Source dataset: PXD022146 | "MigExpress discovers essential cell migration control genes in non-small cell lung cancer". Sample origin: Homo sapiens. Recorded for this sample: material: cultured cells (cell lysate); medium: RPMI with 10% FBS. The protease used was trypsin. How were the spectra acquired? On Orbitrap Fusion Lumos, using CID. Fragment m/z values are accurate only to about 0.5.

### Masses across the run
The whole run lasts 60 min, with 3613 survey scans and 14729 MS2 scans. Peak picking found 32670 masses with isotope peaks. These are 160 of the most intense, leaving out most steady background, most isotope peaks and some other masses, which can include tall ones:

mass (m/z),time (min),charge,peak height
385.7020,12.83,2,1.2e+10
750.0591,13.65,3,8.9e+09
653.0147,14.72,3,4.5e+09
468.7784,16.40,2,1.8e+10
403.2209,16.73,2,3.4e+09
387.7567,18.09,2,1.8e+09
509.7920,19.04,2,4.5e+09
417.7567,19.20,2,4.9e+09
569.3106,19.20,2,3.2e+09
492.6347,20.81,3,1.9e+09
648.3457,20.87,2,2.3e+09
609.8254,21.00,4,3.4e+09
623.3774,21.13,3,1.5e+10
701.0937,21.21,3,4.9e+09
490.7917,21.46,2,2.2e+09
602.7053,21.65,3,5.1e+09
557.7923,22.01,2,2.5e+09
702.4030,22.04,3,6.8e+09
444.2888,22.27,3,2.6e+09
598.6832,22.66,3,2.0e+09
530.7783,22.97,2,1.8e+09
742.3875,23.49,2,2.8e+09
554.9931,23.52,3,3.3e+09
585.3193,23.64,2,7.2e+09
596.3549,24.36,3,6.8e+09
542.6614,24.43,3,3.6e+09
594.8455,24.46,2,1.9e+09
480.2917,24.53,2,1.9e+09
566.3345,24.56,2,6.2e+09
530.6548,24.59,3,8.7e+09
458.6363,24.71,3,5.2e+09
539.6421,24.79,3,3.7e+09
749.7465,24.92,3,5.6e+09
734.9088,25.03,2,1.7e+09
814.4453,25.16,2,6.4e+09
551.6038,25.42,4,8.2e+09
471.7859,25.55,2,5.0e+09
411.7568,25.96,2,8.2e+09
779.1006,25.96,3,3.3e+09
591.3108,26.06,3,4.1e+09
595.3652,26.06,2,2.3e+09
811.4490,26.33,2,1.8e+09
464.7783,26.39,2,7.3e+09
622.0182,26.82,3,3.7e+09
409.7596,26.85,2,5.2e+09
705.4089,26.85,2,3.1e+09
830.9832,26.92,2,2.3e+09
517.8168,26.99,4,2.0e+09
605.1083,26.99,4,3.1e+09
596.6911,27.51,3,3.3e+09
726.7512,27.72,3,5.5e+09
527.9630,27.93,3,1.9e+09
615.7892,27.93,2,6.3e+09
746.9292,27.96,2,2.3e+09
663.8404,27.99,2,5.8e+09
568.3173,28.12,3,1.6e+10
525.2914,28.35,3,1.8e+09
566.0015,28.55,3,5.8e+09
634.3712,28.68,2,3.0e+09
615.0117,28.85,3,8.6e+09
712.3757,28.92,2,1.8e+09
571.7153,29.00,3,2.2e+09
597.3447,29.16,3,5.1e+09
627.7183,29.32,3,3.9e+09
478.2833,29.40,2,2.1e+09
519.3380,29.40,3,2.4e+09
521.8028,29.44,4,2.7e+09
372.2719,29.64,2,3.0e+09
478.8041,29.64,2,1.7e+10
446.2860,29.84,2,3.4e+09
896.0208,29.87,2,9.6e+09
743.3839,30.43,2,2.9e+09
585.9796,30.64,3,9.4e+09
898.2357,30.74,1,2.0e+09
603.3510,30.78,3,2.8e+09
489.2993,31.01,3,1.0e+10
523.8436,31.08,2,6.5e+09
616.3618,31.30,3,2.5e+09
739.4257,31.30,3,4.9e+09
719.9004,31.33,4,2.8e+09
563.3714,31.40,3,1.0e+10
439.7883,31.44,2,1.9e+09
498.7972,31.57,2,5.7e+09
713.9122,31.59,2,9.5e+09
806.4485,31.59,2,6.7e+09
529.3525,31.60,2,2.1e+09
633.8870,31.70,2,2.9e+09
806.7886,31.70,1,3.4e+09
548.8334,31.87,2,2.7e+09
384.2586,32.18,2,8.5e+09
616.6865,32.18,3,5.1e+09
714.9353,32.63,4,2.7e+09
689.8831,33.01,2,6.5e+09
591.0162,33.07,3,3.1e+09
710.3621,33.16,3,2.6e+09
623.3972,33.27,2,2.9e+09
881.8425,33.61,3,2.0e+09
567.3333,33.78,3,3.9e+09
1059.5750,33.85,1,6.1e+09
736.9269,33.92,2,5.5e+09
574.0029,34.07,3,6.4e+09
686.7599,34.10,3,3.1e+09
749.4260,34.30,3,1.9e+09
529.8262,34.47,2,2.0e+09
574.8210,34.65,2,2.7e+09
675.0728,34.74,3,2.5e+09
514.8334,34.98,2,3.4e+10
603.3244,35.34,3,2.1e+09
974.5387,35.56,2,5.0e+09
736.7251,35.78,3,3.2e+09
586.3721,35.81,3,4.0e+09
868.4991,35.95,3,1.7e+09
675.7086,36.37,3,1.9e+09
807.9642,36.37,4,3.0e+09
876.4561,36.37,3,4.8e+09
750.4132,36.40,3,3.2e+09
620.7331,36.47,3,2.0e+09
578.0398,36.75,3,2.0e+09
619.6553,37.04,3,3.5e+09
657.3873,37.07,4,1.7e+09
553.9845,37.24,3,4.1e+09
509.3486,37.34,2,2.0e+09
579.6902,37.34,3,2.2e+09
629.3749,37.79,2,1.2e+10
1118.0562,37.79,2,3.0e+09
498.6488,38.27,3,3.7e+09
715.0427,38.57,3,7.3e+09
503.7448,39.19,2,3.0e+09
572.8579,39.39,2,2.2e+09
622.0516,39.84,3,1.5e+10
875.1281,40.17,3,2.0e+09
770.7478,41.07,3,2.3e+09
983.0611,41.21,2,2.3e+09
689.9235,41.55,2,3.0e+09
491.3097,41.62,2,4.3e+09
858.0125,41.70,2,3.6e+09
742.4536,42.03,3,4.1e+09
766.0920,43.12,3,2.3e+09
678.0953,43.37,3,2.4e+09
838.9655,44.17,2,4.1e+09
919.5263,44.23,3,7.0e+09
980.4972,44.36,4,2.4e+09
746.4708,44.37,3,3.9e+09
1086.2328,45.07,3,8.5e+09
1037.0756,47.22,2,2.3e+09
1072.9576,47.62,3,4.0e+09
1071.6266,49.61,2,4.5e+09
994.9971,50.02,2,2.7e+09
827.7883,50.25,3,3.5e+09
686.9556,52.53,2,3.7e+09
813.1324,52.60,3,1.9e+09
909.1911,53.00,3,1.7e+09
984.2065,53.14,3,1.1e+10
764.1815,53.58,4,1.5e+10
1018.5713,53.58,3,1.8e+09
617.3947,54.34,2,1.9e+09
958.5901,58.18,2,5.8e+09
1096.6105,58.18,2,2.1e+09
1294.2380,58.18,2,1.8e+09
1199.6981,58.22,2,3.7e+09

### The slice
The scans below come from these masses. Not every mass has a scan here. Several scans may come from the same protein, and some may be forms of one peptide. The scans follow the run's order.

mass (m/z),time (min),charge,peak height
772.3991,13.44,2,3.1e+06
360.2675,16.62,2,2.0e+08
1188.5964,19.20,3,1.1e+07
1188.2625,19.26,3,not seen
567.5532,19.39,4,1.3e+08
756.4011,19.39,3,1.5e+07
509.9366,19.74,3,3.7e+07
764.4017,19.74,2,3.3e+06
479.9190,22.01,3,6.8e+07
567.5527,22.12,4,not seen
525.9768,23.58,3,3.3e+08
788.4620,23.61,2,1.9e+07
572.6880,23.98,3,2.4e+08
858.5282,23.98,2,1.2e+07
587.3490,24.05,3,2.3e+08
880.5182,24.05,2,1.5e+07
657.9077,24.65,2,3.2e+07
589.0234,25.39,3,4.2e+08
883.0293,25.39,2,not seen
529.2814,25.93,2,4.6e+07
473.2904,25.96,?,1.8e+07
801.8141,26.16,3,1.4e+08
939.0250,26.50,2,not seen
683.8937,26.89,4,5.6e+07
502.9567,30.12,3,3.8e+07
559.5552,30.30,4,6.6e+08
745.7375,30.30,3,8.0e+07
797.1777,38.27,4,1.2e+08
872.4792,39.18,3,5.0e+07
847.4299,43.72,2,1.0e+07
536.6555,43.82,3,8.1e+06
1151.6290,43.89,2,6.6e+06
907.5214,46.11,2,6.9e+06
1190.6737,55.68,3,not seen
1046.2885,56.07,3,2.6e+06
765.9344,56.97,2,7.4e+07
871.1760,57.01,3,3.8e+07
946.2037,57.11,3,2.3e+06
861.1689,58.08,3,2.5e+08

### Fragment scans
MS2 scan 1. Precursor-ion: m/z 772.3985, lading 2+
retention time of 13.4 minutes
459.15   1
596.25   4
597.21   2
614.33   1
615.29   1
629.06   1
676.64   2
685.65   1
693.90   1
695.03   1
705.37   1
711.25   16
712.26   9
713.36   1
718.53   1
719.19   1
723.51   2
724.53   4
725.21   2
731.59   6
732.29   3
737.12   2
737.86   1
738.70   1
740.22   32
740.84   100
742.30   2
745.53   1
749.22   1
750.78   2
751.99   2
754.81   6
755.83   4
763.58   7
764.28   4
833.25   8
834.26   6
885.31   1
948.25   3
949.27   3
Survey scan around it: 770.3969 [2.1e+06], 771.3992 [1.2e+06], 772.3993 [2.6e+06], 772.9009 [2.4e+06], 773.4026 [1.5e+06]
Call: [TMT6plex]-TQHN[Deamidated]GM[Oxidation]NNIIR
Posterior probability: 40%
Alternatives: none of these (confidence 60%)
Protein: E3 ubiquitin-protein ligase HUWE1 (HUWE1, Q7Z6Z7), if the peptide is right
Annotated peaks:
ion	m/z
b3	596.25
b3+i	597.21
b4	711.25
b4+i	712.26
a5	740.22
y7	833.25
y8	948.25

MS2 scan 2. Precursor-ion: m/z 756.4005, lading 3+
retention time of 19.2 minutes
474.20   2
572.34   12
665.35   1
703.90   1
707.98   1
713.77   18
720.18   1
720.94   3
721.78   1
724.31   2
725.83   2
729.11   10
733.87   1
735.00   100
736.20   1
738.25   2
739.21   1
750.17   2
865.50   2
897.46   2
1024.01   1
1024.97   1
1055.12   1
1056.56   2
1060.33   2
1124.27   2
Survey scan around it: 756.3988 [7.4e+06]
Call: [TMT6plex]-EDAM[Oxidation]AM[Oxidation]VDHC[Carbamidomethyl]LK[TMT6plex]K[TMT6plex]
Posterior probability: 90%
Alternatives: none
Protein: Matrin-3 (MATR3, P43243)
Annotated peaks:
ion	m/z
y5²⁺	572.34
b8	1124.27

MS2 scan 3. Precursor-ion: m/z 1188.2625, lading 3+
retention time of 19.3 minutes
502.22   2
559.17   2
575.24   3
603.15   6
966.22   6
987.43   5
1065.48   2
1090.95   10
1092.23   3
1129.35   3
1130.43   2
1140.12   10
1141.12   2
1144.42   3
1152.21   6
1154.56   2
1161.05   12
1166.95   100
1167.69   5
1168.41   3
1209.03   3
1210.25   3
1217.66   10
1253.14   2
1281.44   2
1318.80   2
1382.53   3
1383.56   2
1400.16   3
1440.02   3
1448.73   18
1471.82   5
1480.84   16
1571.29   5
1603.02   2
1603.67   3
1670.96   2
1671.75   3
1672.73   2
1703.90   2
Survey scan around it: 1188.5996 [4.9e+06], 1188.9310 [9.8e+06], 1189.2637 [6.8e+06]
Call: [TMT6plex]-QSGTPPGM[Oxidation]GAPGVPGAAGVGGAGGREPSTASGGGQLNR
Posterior probability: 90%
Alternatives: none
Protein: RAB11-binding protein RELCH (RELCH, Q9P260)
Annotated peaks:
ion	m/z
b3	502.22
a4	575.24
b4	603.15
y34³⁺	987.43
y25²⁺	1090.95
b10	1129.35
b10+i	1130.43
y26²⁺	1140.12
y12	1144.42
b26²⁺	1210.25
y28²⁺	1217.66
y29²⁺	1253.14
y30²⁺	1281.44
b13	1382.53
y34²⁺	1480.84
y37²⁺	1603.67
y18	1671.75
y18+i	1672.73

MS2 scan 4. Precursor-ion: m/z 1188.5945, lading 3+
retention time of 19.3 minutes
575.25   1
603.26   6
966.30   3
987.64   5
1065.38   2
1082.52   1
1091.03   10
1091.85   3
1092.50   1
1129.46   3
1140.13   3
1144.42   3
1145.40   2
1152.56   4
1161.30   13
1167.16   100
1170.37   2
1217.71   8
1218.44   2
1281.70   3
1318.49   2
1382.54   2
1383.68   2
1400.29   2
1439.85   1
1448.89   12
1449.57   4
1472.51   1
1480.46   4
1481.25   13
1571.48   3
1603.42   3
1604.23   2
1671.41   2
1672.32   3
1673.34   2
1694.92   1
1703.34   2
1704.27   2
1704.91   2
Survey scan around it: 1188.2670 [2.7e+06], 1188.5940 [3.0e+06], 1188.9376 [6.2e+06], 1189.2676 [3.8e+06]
Call: [TMT6plex]-QSGTPPGM[Oxidation]GAPGVPGAAGVGGAGGREPSTASGGGQLNR at M+1
Posterior probability: 70%
Alternatives: [TMT6plex]-QSGTPP[Oxidation]GMGAPGVPGAAGVGGAGGREPSTASGGGQLNR at M+1 (confidence 15%); none of these (confidence 15%)
Protein: RAB11-binding protein RELCH (RELCH, Q9P260)
Annotated peaks under the best match:
ion	m/z
b4	603.26
y34³⁺	987.64
y25²⁺	1091.03
b10	1129.46
y12	1144.42
y12+i	1145.40
y28²⁺	1217.71
y30²⁺	1281.70
y37²⁺	1603.42

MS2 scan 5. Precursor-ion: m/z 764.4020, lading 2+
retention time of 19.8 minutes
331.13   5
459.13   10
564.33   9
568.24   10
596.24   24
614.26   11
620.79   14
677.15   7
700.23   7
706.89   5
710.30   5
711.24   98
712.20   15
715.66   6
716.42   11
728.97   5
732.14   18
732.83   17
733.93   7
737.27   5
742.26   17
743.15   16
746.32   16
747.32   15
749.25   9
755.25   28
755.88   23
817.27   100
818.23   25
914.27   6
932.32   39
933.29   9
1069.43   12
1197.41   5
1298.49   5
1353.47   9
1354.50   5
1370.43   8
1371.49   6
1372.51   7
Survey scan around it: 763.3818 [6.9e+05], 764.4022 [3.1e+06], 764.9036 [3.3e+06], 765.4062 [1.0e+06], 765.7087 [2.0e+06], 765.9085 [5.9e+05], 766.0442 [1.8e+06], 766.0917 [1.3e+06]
Call: [TMT6plex]-TQHN[Deamidated]GMNNIIR
Posterior probability: 95%
Alternatives: none
Protein: E3 ubiquitin-protein ligase HUWE1 (HUWE1, Q7Z6Z7)
Annotated peaks:
ion	m/z
b1	331.13
b2	459.13
b8²⁺	564.33
a3	568.24
b3	596.24
b9²⁺	620.79
b10²⁺	677.15
b4	711.24
b4+i	712.20
y6-H2O	742.26
precursor-H2O²⁺	755.25
y7	817.27
y7+i	818.23
y8-H2O	914.27
y8	932.32
y8+i	933.29
y9	1069.43
y10	1197.41
b10	1353.47
b10+i	1354.50

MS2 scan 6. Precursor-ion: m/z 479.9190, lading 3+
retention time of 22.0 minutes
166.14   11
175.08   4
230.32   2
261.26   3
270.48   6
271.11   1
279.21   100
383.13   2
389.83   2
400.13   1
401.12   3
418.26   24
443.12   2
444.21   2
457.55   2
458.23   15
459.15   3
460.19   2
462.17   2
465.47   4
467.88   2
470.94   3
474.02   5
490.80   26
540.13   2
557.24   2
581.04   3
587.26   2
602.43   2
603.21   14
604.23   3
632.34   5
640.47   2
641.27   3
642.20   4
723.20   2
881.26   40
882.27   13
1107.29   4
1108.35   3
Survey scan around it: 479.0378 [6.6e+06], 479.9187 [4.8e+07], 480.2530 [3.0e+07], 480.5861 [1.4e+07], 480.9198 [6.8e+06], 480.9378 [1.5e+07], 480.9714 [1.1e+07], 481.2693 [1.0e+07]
Call: [TMT6plex]-MIEYDPERR
Posterior probability: 99%
Alternatives: none
Protein: H/ACA ribonucleoprotein complex subunit DKC1 (DKC1, O60832)
Annotated peaks:
ion	m/z
y2²⁺	166.14
y1	175.08
y4²⁺ or y6³⁺	279.21
y6²⁺	418.26
y4-NH3	540.13
y4	557.24
b3	603.21
b3+i	604.23
b8²⁺	632.34
b5	881.26
b5+i	882.27
b7	1107.29
b7+i	1108.35

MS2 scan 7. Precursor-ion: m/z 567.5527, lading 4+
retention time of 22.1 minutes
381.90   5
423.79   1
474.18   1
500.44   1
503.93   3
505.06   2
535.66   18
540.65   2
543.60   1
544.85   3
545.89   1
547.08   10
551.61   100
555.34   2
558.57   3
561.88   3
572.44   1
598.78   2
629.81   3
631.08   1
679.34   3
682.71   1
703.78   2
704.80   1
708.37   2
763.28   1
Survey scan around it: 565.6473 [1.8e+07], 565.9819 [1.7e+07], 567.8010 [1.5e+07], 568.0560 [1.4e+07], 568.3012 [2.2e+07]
Call: [TMT6plex]-EDAM[Oxidation]AM[Oxidation]VDHC[Carbamidomethyl]LK[TMT6plex]K[TMT6plex]
Posterior probability: 90%
Alternatives: none
Protein: Matrin-3 (MATR3, P43243)
Annotated peaks:
ion	m/z
y4²⁺	503.93
y11³⁺	598.78
y6²⁺	629.81
y7²⁺	679.34

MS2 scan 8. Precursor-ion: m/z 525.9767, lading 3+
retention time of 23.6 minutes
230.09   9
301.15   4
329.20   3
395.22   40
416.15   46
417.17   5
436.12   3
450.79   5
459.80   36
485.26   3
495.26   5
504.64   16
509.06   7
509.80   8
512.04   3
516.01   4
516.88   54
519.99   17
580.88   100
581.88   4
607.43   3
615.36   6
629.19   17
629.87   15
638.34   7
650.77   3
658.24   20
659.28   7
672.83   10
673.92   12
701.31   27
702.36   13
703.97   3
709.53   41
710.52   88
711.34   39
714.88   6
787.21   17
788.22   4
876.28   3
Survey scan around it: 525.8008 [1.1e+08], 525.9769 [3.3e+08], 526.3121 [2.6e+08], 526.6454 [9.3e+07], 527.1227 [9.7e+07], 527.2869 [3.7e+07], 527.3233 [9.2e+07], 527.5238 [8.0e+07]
Call: [TMT6plex]-ADIEEIK[TMT6plex]SGR
Posterior probability: 99%
Alternatives: none
Protein: Nucleobindin-2 (NUCB2, P80303)
Annotated peaks:
ion	m/z
y5²⁺	395.22
b2	416.15
b2+i	417.17
y6²⁺	459.80
precursor-H2O³⁺	519.99
y8²⁺	580.88
b7²⁺ or y9-H2O²⁺	629.19
y9²⁺	638.34
b4	658.24
b8²⁺	672.83
b9²⁺	701.31
b5	787.21
b5+i	788.22

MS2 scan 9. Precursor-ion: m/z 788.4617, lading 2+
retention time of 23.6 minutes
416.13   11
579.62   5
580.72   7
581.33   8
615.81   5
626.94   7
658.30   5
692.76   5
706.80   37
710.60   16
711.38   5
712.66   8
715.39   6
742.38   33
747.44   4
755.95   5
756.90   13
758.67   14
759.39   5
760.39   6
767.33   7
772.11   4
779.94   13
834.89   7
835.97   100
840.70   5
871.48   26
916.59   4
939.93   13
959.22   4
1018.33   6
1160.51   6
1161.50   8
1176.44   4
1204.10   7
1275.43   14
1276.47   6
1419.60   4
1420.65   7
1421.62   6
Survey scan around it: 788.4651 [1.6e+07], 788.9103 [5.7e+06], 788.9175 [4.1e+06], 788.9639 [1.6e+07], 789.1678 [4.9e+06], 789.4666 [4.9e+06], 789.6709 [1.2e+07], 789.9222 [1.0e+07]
Call: [TMT6plex]-ADIEEIK[TMT6plex]SGR
Posterior probability: 90%
Alternatives: none
Protein: Nucleobindin-2 (NUCB2, P80303)
Annotated peaks:
ion	m/z
b2	416.13
y8²⁺	581.33
y8	1160.51
y9	1275.43
y9+i	1276.47

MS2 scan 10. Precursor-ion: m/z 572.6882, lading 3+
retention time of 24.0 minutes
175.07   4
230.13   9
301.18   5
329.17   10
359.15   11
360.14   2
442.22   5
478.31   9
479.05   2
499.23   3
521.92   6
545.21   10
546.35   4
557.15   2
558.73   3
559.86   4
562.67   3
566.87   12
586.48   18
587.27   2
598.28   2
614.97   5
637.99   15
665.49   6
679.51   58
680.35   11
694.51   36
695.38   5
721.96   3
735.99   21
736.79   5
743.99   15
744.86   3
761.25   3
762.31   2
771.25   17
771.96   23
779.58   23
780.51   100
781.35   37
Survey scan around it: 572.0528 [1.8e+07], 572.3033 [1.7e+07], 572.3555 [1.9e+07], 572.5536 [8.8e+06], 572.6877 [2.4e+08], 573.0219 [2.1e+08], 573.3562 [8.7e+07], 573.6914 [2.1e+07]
Call: [TMT6plex]-VIGVK[TMT6plex]SEGEIAR
Posterior probability: 99%
Alternatives: none
Protein: Rab GDP dissociation inhibitor beta (GDI2, P50395)
Annotated peaks:
ion	m/z
y1	175.07
a1	301.18
b1	329.17
y3	359.15
y3+i	360.14
b2	442.22
b5²⁺	478.31
b3	499.23
b6²⁺	521.92
y5	545.21
y5+i	546.35
y8²⁺	559.86
precursor-H2O³⁺	566.87
b7²⁺	586.48
b4	598.28
b8²⁺	614.97
y10²⁺	637.99
b9²⁺	679.51
y11²⁺	694.51
b10²⁺	735.99
y7	761.25
b11²⁺	771.96

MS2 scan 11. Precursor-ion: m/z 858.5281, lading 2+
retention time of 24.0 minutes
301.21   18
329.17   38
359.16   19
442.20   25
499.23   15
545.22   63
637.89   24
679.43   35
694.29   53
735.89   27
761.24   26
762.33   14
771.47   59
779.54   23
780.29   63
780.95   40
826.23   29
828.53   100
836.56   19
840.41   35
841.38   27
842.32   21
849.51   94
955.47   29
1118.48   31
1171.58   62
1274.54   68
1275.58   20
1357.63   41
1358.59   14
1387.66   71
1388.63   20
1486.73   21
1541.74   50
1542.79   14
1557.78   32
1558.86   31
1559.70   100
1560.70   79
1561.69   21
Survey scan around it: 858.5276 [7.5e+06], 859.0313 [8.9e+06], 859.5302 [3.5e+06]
The same neutral mass as scan 10, at another charge and at about the same time. Recurring here: that scan's b9²⁺, b10²⁺, b11²⁺, y3, y5, y7, y10²⁺ and y11²⁺.
Call: [TMT6plex]-VIGVK[TMT6plex]SEGEIAR
Posterior probability: 99%
Alternatives: none
Protein: Rab GDP dissociation inhibitor beta (GDI2, P50395)
Annotated peaks:
ion	m/z
a1	301.21
b1	329.17
y3	359.16
b2	442.20
b3	499.23
y5	545.22
y10²⁺	637.89
b9²⁺	679.43
y11²⁺	694.29
b10²⁺	735.89
y7	761.24
y7+i	762.33
b11²⁺	771.47
precursor-H2O²⁺	849.51
b5	955.47
y8	1118.48
b7	1171.58
y10	1274.54
y10+i	1275.58
b9	1357.63
b9+i	1358.59
y11	1387.66
y11+i	1388.63
b11	1541.74
b11+i	1542.79

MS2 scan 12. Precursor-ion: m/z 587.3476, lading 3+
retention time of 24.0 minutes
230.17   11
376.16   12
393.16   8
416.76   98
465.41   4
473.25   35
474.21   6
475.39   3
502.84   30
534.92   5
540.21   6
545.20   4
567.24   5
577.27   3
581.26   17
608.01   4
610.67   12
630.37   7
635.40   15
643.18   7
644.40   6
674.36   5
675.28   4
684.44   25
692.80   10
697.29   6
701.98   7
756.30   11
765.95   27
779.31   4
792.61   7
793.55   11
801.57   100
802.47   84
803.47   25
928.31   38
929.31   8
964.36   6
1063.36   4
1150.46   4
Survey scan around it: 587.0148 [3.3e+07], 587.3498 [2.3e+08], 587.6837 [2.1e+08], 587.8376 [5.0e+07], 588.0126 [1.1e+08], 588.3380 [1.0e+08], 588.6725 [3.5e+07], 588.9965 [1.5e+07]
Call: [TMT6plex]-YFSEGDK[TMT6plex]VK[TMT6plex]
Posterior probability: 99%
Alternatives: none
Protein: Inosine-5'-monophosphate dehydrogenase 1 (IMPDH1, P20839)
Annotated peaks:
ion	m/z
y1	376.16
b1	393.16
y3²⁺	416.76
y5²⁺	502.84
b2	540.21
y6²⁺	567.24
precursor-H2O³⁺	581.26
y7²⁺	610.67
b7²⁺	643.18
b8²⁺	692.80
b4	756.30
b6	928.31
b6+i	929.31

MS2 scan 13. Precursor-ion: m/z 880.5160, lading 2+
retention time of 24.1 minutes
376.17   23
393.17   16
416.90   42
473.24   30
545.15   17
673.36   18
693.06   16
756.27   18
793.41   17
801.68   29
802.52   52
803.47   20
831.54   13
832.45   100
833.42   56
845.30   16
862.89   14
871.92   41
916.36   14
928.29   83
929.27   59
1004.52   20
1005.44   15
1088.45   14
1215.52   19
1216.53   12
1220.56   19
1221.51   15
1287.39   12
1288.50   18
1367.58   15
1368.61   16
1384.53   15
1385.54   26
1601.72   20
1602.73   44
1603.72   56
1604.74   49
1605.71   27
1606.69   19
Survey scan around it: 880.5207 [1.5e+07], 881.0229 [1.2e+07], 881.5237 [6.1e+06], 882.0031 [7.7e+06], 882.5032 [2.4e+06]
Same neutral mass as scan 12, at another charge and at about the same time. The peaks in common include that scan's b1, b4, b6, b8²⁺ and y1.
Call: [TMT6plex]-YFSEGDK[TMT6plex]VK[TMT6plex]
Posterior probability: 99%
Alternatives: none
Protein: Inosine-5'-monophosphate dehydrogenase 1 (IMPDH1, P20839)
Annotated peaks:
ion	m/z
y1	376.17
b1	393.17
b8²⁺	693.06
b4	756.27
y3	832.45
y3+i	833.42
b6	928.29
b6+i	929.27
y5	1004.52
y5+i	1005.44
y7	1220.56
y7+i	1221.51
b8-NH3 or y8	1367.58
b8	1384.53

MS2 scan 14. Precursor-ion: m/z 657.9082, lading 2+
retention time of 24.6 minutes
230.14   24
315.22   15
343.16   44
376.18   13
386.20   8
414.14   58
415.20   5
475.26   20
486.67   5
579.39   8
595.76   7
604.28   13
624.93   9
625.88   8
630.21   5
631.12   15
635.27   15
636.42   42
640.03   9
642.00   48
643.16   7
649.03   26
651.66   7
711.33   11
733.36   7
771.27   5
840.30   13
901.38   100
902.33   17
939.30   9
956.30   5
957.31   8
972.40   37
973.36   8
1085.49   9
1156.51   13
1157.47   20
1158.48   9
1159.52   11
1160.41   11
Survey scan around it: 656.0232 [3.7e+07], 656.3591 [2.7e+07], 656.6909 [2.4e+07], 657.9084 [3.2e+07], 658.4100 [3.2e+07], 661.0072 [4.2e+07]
Call: [TMT6plex]-LAPAEEVK[TMT6plex]
Posterior probability: 99%
Alternatives: none
Protein: Max-binding protein MNT (MNT, Q99583)
Annotated peaks:
ion	m/z
a1	315.22
b1	343.16
y1	376.18
a2	386.20
b2	414.14
b2+i	415.20
y2	475.26
y7²⁺	486.67
y3	604.28
precursor-H2O²⁺	649.03
b5	711.33
y4	733.36
b6	840.30
y6	901.38
y6+i	902.33
b7	939.30
y7	972.40
y7+i	973.36

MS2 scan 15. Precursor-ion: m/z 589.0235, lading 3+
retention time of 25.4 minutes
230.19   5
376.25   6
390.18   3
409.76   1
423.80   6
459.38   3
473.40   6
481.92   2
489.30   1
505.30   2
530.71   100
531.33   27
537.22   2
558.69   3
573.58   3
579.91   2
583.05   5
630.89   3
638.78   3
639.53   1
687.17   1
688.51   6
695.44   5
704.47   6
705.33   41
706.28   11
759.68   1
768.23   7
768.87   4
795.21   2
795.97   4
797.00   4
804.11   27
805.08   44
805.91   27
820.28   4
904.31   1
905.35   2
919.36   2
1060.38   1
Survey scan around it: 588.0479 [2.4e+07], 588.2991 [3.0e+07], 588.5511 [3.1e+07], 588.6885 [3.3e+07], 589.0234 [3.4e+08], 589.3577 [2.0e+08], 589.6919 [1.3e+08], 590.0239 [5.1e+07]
Call: [TMT6plex]-C[Carbamidomethyl]VK[TMT6plex]VDLSEK[TMT6plex]
Posterior probability: 99%
Alternatives: none
Protein: Matrin-3 (MATR3, P43243)
Annotated peaks:
ion	m/z
y1	376.25
b1	390.18
b3²⁺	423.80
y8³⁺	459.38
b4²⁺	473.40
y2	505.30
b5²⁺	530.71
precursor-H2O³⁺	583.05
b7²⁺	630.89
y7²⁺	638.78
y8²⁺	688.51
b8²⁺	695.44
y4	705.33
y4+i	706.28
y5	820.28

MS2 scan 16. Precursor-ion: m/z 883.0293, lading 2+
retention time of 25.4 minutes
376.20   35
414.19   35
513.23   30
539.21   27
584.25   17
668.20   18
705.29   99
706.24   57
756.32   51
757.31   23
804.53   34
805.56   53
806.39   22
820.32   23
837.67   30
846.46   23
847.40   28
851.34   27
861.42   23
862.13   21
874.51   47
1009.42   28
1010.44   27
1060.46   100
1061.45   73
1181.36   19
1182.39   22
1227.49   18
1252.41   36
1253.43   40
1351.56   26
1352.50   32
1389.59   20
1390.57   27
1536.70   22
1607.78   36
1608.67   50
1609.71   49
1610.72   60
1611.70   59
Same neutral mass as scan 15, at another charge and at about the same time. Recurring here: scan 15's y1, y4 and y5.
Call: [TMT6plex]-C[Carbamidomethyl]VK[TMT6plex]VDLSEK[TMT6plex]
Posterior probability: 98%
Alternatives: none
Protein: Matrin-3 (MATR3, P43243)
Annotated peaks:
ion	m/z
y1	376.20
y4	705.29
y4+i	706.24
y5	820.32
b3	846.46
b5	1060.46
b5+i	1061.45
b8	1389.59

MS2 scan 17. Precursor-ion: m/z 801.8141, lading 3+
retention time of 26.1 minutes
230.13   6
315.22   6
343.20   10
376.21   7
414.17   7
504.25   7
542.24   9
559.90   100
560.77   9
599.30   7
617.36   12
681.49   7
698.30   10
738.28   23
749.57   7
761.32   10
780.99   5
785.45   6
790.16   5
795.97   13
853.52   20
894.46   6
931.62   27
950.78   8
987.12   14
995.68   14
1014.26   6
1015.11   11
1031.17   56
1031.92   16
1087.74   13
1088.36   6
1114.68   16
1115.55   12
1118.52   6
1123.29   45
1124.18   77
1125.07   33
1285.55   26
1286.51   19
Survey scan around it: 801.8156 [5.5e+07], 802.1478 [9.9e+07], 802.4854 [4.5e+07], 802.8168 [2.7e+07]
Call: [TMT6plex]-IAQGVSGSIQDK[TMT6plex]GSIQK[TMT6plex]
Posterior probability: 99%
Alternatives: none
Protein: Inosine-5'-monophosphate dehydrogenase 1 (IMPDH1, P20839)
Annotated peaks:
ion	m/z
a1	315.22
b1	343.20
y1	376.21
b2	414.17
y2	504.25
b3	542.24
y6²⁺	559.90
y3	617.36
y8²⁺	681.49
b5	698.30
y9²⁺	738.28
y5	761.32
b6	785.45
precursor-H2O³⁺	795.97
y12²⁺	853.52
y14²⁺	931.62
b15²⁺	950.78
y15²⁺	995.68
y16²⁺	1031.17
y6	1118.52
b11	1285.55
b11+i	1286.51

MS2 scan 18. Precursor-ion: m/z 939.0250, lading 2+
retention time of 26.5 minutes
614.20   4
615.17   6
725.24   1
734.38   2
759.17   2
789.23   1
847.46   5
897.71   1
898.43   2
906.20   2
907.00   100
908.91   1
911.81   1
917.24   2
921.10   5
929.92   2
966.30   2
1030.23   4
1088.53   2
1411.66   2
Call: [TMT6plex]-FK[TMT6plex]IPGSPPESM[Oxidation]GR
Posterior probability: 90%
Alternatives: none
Protein: Rab GDP dissociation inhibitor beta (GDI2, P50395)
Annotated peaks:
ion	m/z
b2	734.38
b3	847.46
precursor-H2O²⁺	929.92
y10	1030.23
b6	1088.53
b9	1411.66

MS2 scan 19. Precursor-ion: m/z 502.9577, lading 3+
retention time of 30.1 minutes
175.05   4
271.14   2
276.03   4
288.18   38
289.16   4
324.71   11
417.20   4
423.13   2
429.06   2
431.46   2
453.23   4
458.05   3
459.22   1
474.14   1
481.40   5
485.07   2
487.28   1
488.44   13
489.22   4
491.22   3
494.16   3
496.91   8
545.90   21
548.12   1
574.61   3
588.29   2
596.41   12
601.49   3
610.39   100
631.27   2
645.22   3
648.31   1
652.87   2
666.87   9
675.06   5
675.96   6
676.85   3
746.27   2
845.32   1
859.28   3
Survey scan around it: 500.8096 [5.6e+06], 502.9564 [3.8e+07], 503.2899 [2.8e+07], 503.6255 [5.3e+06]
Call: [TMT6plex]-FRDLTVEELR
Posterior probability: 99%
Alternatives: none
Protein: Ubiquitin-conjugating enzyme E2 variant 3 (UEVLD, Q8IX04)
Annotated peaks:
ion	m/z
y1	175.05
y2	288.18
b3²⁺	324.71
y3	417.20
b6²⁺	481.40
precursor-H2O³⁺	496.91
b7²⁺	545.90
b8²⁺	610.39
b3-NH3	631.27
y5	645.22
b9²⁺	666.87
y7	859.28

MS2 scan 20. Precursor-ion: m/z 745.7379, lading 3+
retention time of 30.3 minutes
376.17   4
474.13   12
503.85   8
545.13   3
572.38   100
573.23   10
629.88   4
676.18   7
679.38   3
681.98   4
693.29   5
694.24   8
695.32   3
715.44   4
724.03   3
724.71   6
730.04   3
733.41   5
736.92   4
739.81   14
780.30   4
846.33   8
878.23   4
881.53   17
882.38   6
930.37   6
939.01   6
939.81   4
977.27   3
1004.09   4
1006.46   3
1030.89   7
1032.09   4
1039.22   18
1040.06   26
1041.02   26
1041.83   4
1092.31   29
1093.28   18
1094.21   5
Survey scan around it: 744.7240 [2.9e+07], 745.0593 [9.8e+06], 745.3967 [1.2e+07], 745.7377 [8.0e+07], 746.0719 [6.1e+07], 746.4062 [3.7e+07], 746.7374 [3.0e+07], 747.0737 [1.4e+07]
Against scan 7, the neutral mass is about 31.99 Da lighter. Shared peaks include scan 7's y4²⁺, y6²⁺ and y7²⁺.
Call: [TMT6plex]-EDAMAMVDHC[Carbamidomethyl]LK[TMT6plex]K[TMT6plex]
Posterior probability: 99%
Alternatives: none
Protein: Matrin-3 (MATR3, P43243)
Annotated peaks:
ion	m/z
y1	376.17
b2	474.13
y4²⁺	503.85
b3	545.13
y5²⁺	572.38
y6²⁺	629.88
b4	676.18
y7²⁺	679.38
y2-H2O	715.44
y2	733.41
precursor-H2O³⁺	739.81
y9²⁺	780.30
y10²⁺ or y3	846.33
b6	878.23
y11²⁺	881.53
y12²⁺	939.01
b7	977.27
y4	1006.46
b8	1092.31
b8+i	1093.28

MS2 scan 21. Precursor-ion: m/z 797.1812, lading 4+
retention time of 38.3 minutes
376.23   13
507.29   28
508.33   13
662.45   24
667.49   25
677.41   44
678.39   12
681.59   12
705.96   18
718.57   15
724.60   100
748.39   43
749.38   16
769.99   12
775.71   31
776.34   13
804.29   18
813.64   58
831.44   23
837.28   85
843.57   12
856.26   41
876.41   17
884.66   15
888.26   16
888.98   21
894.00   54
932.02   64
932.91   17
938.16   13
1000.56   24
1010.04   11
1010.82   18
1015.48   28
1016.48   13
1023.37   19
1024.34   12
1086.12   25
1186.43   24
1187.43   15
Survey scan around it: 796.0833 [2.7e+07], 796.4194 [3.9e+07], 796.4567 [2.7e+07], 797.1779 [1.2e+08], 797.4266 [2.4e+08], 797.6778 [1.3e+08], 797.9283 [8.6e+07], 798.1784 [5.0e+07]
Call: [TMT6plex]-LGEEAFFYHSNC[Carbamidomethyl]K[TMT6plex]EPGIAGLMK[TMT6plex]
Posterior probability: 90%
Alternatives: none
Protein: Thymocyte nuclear protein 1 (THYN1, Q9P016)
Annotated peaks:
ion	m/z
y1	376.23
y2	507.29
b9²⁺	662.45
y14³⁺	667.49
y4	677.41
y4+i	678.39
b13³⁺	681.59
b10²⁺	705.96
b14³⁺	724.60
y5	748.39
y5+i	749.38
b16³⁺	775.71
b17³⁺	813.64
y11²⁺	831.44
b18³⁺	837.28
b19³⁺	856.26
b6	876.41
y12²⁺	888.98
b20³⁺	894.00
y13²⁺	932.02
y14²⁺	1000.56
y8	1015.48
y8+i	1016.48
b7	1023.37
b7+i	1024.34
b14²⁺	1086.12
b8	1186.43
b8+i	1187.43

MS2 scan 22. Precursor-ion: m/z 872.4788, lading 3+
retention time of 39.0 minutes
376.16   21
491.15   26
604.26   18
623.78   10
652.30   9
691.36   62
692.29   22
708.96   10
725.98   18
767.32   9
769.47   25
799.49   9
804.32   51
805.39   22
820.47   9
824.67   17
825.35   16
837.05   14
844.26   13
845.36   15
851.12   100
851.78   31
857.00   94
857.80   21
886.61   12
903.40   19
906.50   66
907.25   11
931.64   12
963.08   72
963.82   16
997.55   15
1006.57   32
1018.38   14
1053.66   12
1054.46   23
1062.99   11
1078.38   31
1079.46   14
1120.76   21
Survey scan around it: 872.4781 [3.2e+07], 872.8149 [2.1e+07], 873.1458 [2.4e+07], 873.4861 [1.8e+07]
Call: [TMT6plex]-VRTDITYPAGFM[Oxidation]DVISIDK[TMT6plex]
Posterior probability: 99%
Alternatives: none
Protein: Small ribosomal subunit protein eS4, X isoform (RPS4X, P62701)
Annotated peaks:
ion	m/z
y1	376.16
y2	491.15
y3	604.26
b9²⁺	623.78
b10²⁺	652.30
y4	691.36
y4+i	692.29
b11²⁺	725.98
y12²⁺	769.47
b12²⁺	799.49
y5	804.32
y5+i	805.39
y13²⁺	851.12
b13²⁺	857.00
y6	903.40
b14²⁺	906.50
b15²⁺	963.08
b16-H2O²⁺	997.55
b16²⁺	1006.57
y7	1018.38
b17-NH3²⁺ or b17-H2O²⁺	1054.46
b17²⁺	1062.99
b7	1078.38
b7+i	1079.46
b18²⁺	1120.76

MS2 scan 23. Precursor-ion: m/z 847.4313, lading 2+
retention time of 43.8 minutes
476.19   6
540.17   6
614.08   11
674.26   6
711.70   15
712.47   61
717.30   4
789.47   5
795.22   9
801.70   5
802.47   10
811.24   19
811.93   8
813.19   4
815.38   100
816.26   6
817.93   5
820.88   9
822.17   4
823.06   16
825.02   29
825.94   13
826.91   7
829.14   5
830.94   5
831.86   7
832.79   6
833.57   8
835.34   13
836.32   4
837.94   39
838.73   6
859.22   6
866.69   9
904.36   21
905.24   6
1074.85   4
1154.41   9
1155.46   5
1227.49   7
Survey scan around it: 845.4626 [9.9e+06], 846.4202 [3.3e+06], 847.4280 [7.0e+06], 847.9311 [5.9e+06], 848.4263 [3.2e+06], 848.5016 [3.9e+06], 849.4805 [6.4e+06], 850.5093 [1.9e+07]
Call: [TMT6plex]-YLTLDGFDAM[Oxidation]FR
Posterior probability: 90%
Alternatives: none
Protein: Cytoplasmic FMR1-interacting protein 1 (CYFIP1, Q7L576)
Annotated peaks:
ion	m/z
y4	540.17
y6	802.47
b5	835.34
b5+i	836.32
precursor-H2O²⁺	837.94
y7	859.22
b8	1154.41
b8+i	1155.46

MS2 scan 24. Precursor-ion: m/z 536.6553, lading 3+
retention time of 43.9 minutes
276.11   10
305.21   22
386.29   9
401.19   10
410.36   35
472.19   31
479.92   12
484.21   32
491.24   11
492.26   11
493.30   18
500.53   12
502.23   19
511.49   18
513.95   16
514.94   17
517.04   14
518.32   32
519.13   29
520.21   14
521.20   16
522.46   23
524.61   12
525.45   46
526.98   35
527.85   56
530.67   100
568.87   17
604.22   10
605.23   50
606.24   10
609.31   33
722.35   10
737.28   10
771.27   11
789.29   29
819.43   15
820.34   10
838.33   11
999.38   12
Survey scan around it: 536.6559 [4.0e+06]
Call: [TMT6plex]-DFLPSPLHALLR
Posterior probability: 99%
Alternatives: none
Protein: Death-associated protein kinase 1 (DAPK1, P53355)
Annotated peaks:
ion	m/z
y5²⁺	305.21
y3	401.19
y7²⁺	410.36
y4	472.19
b7-H2O²⁺	491.24
b2	492.26
y9-H2O²⁺	493.30
b7²⁺	500.53
y9²⁺	502.23
precursor-H2O³⁺	530.67
b8²⁺	568.87
b9²⁺	604.22
b3	605.23
b3+i	606.24
y5	609.31
y6	722.35
b5-H2O	771.27
b5	789.29
y7	819.43
y7+i	820.34
b7	999.38

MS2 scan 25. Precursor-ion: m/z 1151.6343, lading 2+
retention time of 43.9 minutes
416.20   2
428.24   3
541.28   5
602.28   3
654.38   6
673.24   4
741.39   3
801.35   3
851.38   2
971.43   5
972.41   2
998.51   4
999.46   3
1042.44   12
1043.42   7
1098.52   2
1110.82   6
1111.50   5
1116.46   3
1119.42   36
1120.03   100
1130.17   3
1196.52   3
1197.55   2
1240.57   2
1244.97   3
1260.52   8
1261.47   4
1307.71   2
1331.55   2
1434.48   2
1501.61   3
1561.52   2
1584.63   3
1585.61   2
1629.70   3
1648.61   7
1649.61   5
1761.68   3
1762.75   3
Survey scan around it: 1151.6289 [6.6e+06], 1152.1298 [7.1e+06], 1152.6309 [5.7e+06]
Call: [TMT6plex]-VVLLSQEM[Oxidation]DAGLQAWQLR
Posterior probability: 99%
Alternatives: none
Protein: Large ribosomal subunit protein mL52 (MRPL52, Q86TS9)
Annotated peaks:
ion	m/z
y3	416.20
b2	428.24
b3	541.28
y4	602.28
b4	654.38
y5	673.24
b5	741.39
y6	801.35
b6-H2O	851.38
y8	971.43
y8+i	972.41
b7	998.51
b7+i	999.46
y9	1042.44
y9+i	1043.42
b9	1260.52
b9+i	1261.47
b10	1331.55
b12	1501.61
y13	1561.52
b13	1629.70
y14	1648.61
y14+i	1649.61
y15	1761.68
y15+i	1762.75

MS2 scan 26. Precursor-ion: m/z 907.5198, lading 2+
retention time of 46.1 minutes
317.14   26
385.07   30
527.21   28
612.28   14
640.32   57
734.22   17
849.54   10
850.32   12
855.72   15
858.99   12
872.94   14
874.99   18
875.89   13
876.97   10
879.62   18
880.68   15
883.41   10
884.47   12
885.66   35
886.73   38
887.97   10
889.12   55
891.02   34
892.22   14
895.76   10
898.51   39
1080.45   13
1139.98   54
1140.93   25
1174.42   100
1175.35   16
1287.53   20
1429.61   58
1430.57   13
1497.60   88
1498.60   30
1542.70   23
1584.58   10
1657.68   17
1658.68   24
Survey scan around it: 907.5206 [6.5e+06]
Call: [TMT6plex]-SPILPITEFSDIPR
Posterior probability: 99%
Alternatives: none
Protein: Lamina-associated polypeptide 2, isoforms beta/gamma (TMPO, P42167)
Annotated peaks:
ion	m/z
b1	317.14
y3	385.07
b3	527.21
a4	612.28
b4	640.32
y6	734.22
b6	850.32
precursor-H2O²⁺	898.51
b8	1080.45
y10	1174.42
y10+i	1175.35
y11	1287.53
b11	1429.61
b11+i	1430.57
y13	1497.60
y13+i	1498.60
b12	1542.70

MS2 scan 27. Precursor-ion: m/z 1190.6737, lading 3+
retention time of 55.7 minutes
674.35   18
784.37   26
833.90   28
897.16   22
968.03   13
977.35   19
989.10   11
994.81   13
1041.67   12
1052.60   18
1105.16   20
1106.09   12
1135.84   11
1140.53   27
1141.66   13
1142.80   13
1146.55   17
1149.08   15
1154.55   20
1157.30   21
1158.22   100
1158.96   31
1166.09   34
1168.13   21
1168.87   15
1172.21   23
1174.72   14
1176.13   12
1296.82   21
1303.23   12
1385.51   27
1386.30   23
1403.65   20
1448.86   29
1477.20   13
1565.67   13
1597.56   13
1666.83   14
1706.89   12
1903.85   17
Call: [TMT6plex]-FLQFVTGTSK[TMT6plex]VPLQGFAALEGMN[Deamidated]GIQK[TMT6plex]
Posterior probability: 98%
Alternatives: none
Protein: E3 ubiquitin-protein ligase HUWE1 (HUWE1, Q7Z6Z7)
Annotated peaks:
ion	m/z
y4	674.35
b10²⁺	784.37
b11²⁺	833.90
y7	977.35
b16²⁺	1105.16
b17²⁺	1140.53
b18²⁺	1176.13
y21²⁺	1303.23
y23²⁺	1403.65
b23²⁺	1448.86
b24²⁺ or y24²⁺	1477.20
y13	1565.67
y26²⁺ or b26²⁺	1597.56
b11	1666.83
y16	1903.85

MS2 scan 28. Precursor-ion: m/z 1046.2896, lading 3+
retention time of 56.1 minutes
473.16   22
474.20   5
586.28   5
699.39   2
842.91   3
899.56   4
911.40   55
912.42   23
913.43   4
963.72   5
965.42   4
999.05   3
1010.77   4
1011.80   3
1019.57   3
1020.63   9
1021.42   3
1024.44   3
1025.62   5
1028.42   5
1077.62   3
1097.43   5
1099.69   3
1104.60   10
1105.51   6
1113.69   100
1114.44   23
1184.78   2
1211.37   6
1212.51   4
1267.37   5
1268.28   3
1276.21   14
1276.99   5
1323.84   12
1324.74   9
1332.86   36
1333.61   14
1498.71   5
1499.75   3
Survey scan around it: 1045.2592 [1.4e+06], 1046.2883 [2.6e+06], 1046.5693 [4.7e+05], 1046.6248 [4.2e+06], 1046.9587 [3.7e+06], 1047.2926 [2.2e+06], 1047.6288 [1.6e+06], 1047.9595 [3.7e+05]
Call: ATVGILITTIASK[TMT6plex]GELQNWPDLLPK[TMT6plex]
Posterior probability: 99%
Alternatives: none
Protein: Transportin-1 (TNPO1, Q92973)
Annotated peaks:
ion	m/z
y2	473.16
y2+i	474.20
y3	586.28
y4	699.39
b15²⁺	842.91
b16²⁺	899.56
y6	911.40
y6+i	912.42
b10-H2O	965.42
b18²⁺	1020.63
y15²⁺	1077.62
y7	1097.43
b19-H2O²⁺	1104.60
b19²⁺	1113.69
y17²⁺	1184.78
b22²⁺	1276.21
b23-H2O²⁺	1323.84
b23²⁺	1332.86
b13	1498.71
b13+i	1499.75

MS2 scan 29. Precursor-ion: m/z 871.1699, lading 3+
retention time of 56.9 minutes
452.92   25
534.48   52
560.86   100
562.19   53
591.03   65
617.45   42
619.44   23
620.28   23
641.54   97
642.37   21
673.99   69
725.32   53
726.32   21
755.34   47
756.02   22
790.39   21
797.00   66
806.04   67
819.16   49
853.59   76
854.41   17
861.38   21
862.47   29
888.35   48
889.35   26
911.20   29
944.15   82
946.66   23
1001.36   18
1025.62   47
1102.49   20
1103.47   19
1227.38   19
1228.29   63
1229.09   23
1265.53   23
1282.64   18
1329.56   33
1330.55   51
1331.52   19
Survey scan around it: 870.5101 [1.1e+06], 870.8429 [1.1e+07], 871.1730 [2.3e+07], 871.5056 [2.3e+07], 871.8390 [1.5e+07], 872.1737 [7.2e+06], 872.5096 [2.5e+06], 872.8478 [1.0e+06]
Call: [TMT6plex]-DVFGK[TMT6plex]DLIYTLYYWK[TMT6plex]
Posterior probability: 99%
Alternatives: none
Protein: Tissue factor (F3, P13726)
Annotated peaks:
ion	m/z
b6²⁺	560.86
y2	562.19
b7²⁺	617.45
b8²⁺	673.99
y3	725.32
y3+i	726.32
b9²⁺	755.34
b10-H2O²⁺	797.00
b10²⁺	806.04
b11-H2O²⁺	853.59
b11²⁺	862.47
y4	888.35
y4+i	889.35
b12²⁺	944.15
y5	1001.36
b13²⁺	1025.62
y6	1102.49
y7	1265.53

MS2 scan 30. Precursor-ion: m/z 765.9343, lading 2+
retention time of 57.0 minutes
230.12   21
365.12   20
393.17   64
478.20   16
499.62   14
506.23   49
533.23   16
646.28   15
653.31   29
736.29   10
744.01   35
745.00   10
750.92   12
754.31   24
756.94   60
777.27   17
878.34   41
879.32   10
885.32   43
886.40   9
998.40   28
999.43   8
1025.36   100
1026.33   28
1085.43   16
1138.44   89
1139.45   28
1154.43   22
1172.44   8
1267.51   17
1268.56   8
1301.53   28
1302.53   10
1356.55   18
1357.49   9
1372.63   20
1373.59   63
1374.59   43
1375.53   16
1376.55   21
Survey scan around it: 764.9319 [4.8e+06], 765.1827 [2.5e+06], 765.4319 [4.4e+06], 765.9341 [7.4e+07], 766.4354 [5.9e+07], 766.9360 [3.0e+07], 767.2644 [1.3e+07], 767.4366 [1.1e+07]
Call: [TMT6plex]-YIFTMLSSLAR
Posterior probability: 99%
Alternatives: none
Protein: DNA topoisomerase 2-alpha (TOP2A, P11388)
Annotated peaks:
ion	m/z
a1	365.12
b1	393.17
a2	478.20
b2	506.23
y5	533.23
y6	646.28
b3	653.31
b4-H2O	736.29
b4	754.31
precursor-H2O²⁺	756.94
y7	777.27
y8	878.34
y8+i	879.32
b5	885.32
b5+i	886.40
b6	998.40
b6+i	999.43
y9	1025.36
y9+i	1026.33
b7	1085.43
y10	1138.44
y10+i	1139.45
b8-H2O	1154.43
b8	1172.44
b9-H2O	1267.51
b10	1356.55
b10+i	1357.49

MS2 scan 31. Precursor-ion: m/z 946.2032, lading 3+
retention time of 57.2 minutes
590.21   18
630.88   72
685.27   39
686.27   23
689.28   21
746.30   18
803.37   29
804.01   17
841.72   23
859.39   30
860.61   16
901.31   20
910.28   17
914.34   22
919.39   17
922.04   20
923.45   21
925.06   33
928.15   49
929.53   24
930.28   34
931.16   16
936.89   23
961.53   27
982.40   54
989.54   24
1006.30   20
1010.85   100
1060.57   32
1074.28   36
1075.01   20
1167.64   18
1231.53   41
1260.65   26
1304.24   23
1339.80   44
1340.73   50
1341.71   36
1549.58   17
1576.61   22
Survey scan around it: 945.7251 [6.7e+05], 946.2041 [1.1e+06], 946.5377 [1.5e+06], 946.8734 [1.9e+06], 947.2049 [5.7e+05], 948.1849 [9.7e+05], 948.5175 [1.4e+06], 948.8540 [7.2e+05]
Call: [TMT6plex]-SWSVGLSVADMVDSIVNNK[TMT6plex]K[TMT6plex]
Posterior probability: 99%
Alternatives: none
Protein: Ubiquitin-conjugating enzyme E2 variant 3 (UEVLD, Q8IX04)
Annotated peaks:
ion	m/z
b3	590.21
y7²⁺ or y13³⁺	630.88
b4	689.28
b5	746.30
y10²⁺	803.37
b6	859.39
b16-H2O²⁺	929.53
y13-H2O²⁺	936.89
y4	961.53
y14²⁺	989.54
y5	1060.57
y16²⁺	1074.28
y18²⁺	1167.64
b10	1231.53
y7 or y19²⁺	1260.65
b13	1576.61

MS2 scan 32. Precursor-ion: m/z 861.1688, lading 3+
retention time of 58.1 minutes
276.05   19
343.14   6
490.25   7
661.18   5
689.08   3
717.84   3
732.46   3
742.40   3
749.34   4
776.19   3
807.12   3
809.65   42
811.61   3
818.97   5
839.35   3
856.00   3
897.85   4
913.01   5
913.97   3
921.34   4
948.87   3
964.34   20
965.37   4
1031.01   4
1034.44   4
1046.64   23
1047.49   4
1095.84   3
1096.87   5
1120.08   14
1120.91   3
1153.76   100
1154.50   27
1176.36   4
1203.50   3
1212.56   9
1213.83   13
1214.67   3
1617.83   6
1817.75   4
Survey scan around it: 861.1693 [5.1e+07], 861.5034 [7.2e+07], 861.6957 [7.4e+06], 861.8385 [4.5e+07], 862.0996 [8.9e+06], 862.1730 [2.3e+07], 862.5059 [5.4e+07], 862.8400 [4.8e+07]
Call: [TMT6plex]-LFPVAYNLIK[TMT6plex]PFLSEDTR
Posterior probability: 99%
Alternatives: none
Protein: SEC14-like protein 2 (SEC14L2, O76054)
Annotated peaks:
ion	m/z
y2	276.05
b1	343.14
b2	490.25
y9²⁺	661.18
y10²⁺	717.84
b10²⁺	809.65
y13²⁺	913.01
y14²⁺	948.87
y8	964.34
y8+i	965.37
b7	1034.44
y16²⁺	1046.64
y17²⁺	1120.08
b16²⁺	1153.76
b10	1617.83

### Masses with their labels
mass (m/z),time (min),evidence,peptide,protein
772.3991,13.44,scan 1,[TMT6plex]-TQHN[Deamidated]GM[Oxidation]NNIIR (only a guess),"HUWE1, if the peptide is right"
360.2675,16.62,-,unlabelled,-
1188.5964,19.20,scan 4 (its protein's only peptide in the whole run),[TMT6plex]-QSGTPPGM[Oxidation]GAPGVPGAAGVGGAGGREPSTASGGGQLNR at M+1 (site uncertain),RELCH (rests on one peptide)
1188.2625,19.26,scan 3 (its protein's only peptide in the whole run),[TMT6plex]-QSGTPPGM[Oxidation]GAPGVPGAAGVGGAGGREPSTASGGGQLNR,RELCH (rests on one peptide)
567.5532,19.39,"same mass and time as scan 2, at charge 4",[TMT6plex]-EDAM[Oxidation]AM[Oxidation]VDHC[Carbamidomethyl]LK[TMT6plex]K[TMT6plex],MATR3
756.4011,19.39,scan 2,[TMT6plex]-EDAM[Oxidation]AM[Oxidation]VDHC[Carbamidomethyl]LK[TMT6plex]K[TMT6plex],MATR3
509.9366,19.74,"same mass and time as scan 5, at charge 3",[TMT6plex]-TQHN[Deamidated]GMNNIIR,HUWE1
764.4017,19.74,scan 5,[TMT6plex]-TQHN[Deamidated]GMNNIIR,HUWE1
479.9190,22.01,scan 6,[TMT6plex]-MIEYDPERR,DKC1
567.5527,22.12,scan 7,[TMT6plex]-EDAM[Oxidation]AM[Oxidation]VDHC[Carbamidomethyl]LK[TMT6plex]K[TMT6plex],MATR3
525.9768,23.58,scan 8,[TMT6plex]-ADIEEIK[TMT6plex]SGR,NUCB2
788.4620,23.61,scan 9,[TMT6plex]-ADIEEIK[TMT6plex]SGR,NUCB2
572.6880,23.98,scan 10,[TMT6plex]-VIGVK[TMT6plex]SEGEIAR,GDI2
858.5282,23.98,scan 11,[TMT6plex]-VIGVK[TMT6plex]SEGEIAR,GDI2
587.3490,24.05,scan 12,[TMT6plex]-YFSEGDK[TMT6plex]VK[TMT6plex],IMPDH1
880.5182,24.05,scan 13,[TMT6plex]-YFSEGDK[TMT6plex]VK[TMT6plex],IMPDH1
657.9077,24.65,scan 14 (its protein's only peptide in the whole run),[TMT6plex]-LAPAEEVK[TMT6plex],MNT (rests on one peptide)
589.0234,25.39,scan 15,[TMT6plex]-C[Carbamidomethyl]VK[TMT6plex]VDLSEK[TMT6plex],MATR3
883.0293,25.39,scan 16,[TMT6plex]-C[Carbamidomethyl]VK[TMT6plex]VDLSEK[TMT6plex],MATR3
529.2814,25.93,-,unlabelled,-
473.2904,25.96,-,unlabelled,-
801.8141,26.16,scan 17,[TMT6plex]-IAQGVSGSIQDK[TMT6plex]GSIQK[TMT6plex],IMPDH1
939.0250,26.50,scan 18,[TMT6plex]-FK[TMT6plex]IPGSPPESM[Oxidation]GR,GDI2
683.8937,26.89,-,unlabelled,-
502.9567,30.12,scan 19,[TMT6plex]-FRDLTVEELR,UEVLD
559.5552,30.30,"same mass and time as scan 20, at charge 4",[TMT6plex]-EDAMAMVDHC[Carbamidomethyl]LK[TMT6plex]K[TMT6plex],MATR3
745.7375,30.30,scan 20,[TMT6plex]-EDAMAMVDHC[Carbamidomethyl]LK[TMT6plex]K[TMT6plex],MATR3
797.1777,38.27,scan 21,[TMT6plex]-LGEEAFFYHSNC[Carbamidomethyl]K[TMT6plex]EPGIAGLMK[TMT6plex],THYN1
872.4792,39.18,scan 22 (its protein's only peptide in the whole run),[TMT6plex]-VRTDITYPAGFM[Oxidation]DVISIDK[TMT6plex],RPS4X (rests on one peptide)
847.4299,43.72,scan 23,[TMT6plex]-YLTLDGFDAM[Oxidation]FR,CYFIP1
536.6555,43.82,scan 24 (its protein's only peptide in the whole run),[TMT6plex]-DFLPSPLHALLR,DAPK1 (rests on one peptide)
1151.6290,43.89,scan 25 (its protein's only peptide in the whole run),[TMT6plex]-VVLLSQEM[Oxidation]DAGLQAWQLR,MRPL52 (rests on one peptide)
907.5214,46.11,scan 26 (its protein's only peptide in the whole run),[TMT6plex]-SPILPITEFSDIPR,TMPO (rests on one peptide)
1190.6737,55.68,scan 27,[TMT6plex]-FLQFVTGTSK[TMT6plex]VPLQGFAALEGMN[Deamidated]GIQK[TMT6plex],HUWE1
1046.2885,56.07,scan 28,ATVGILITTIASK[TMT6plex]GELQNWPDLLPK[TMT6plex],TNPO1
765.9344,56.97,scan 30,[TMT6plex]-YIFTMLSSLAR,TOP2A
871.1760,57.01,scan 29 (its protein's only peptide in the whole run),[TMT6plex]-DVFGK[TMT6plex]DLIYTLYYWK[TMT6plex],F3 (rests on one peptide)
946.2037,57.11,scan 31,[TMT6plex]-SWSVGLSVADMVDSIVNNK[TMT6plex]K[TMT6plex],UEVLD
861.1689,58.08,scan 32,[TMT6plex]-LFPVAYNLIK[TMT6plex]PFLSEDTR,SEC14L2

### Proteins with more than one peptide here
- Scans 2, 7, 15, 16 and 20: 2 peptides of Matrin-3 (MATR3, P43243). These scans cover residues 543-555 and 563-571 of its 847 residues.
- Scans 5 and 27: 2 peptides of E3 ubiquitin-protein ligase HUWE1 (HUWE1, Q7Z6Z7). These scans cover residues 2204-2214 and 4296-4322 of its 4374 residues. Scan 1 may belong here too.
- Scans 10, 11 and 18: 2 peptides of Rab GDP dissociation inhibitor beta (GDI2, P50395). These scans cover residues 56-68 and 265-276 of its 445 residues.
- Scans 12, 13 and 17: 2 peptides of Inosine-5'-monophosphate dehydrogenase 1 (IMPDH1, P20839). These scans cover residues 430-455 of its 514 residues.
- Scans 19 and 31: 2 peptides of Ubiquitin-conjugating enzyme E2 variant 3 (UEVLD, Q8IX04). These scans cover residues 17-26 and 387-406 of its 471 residues.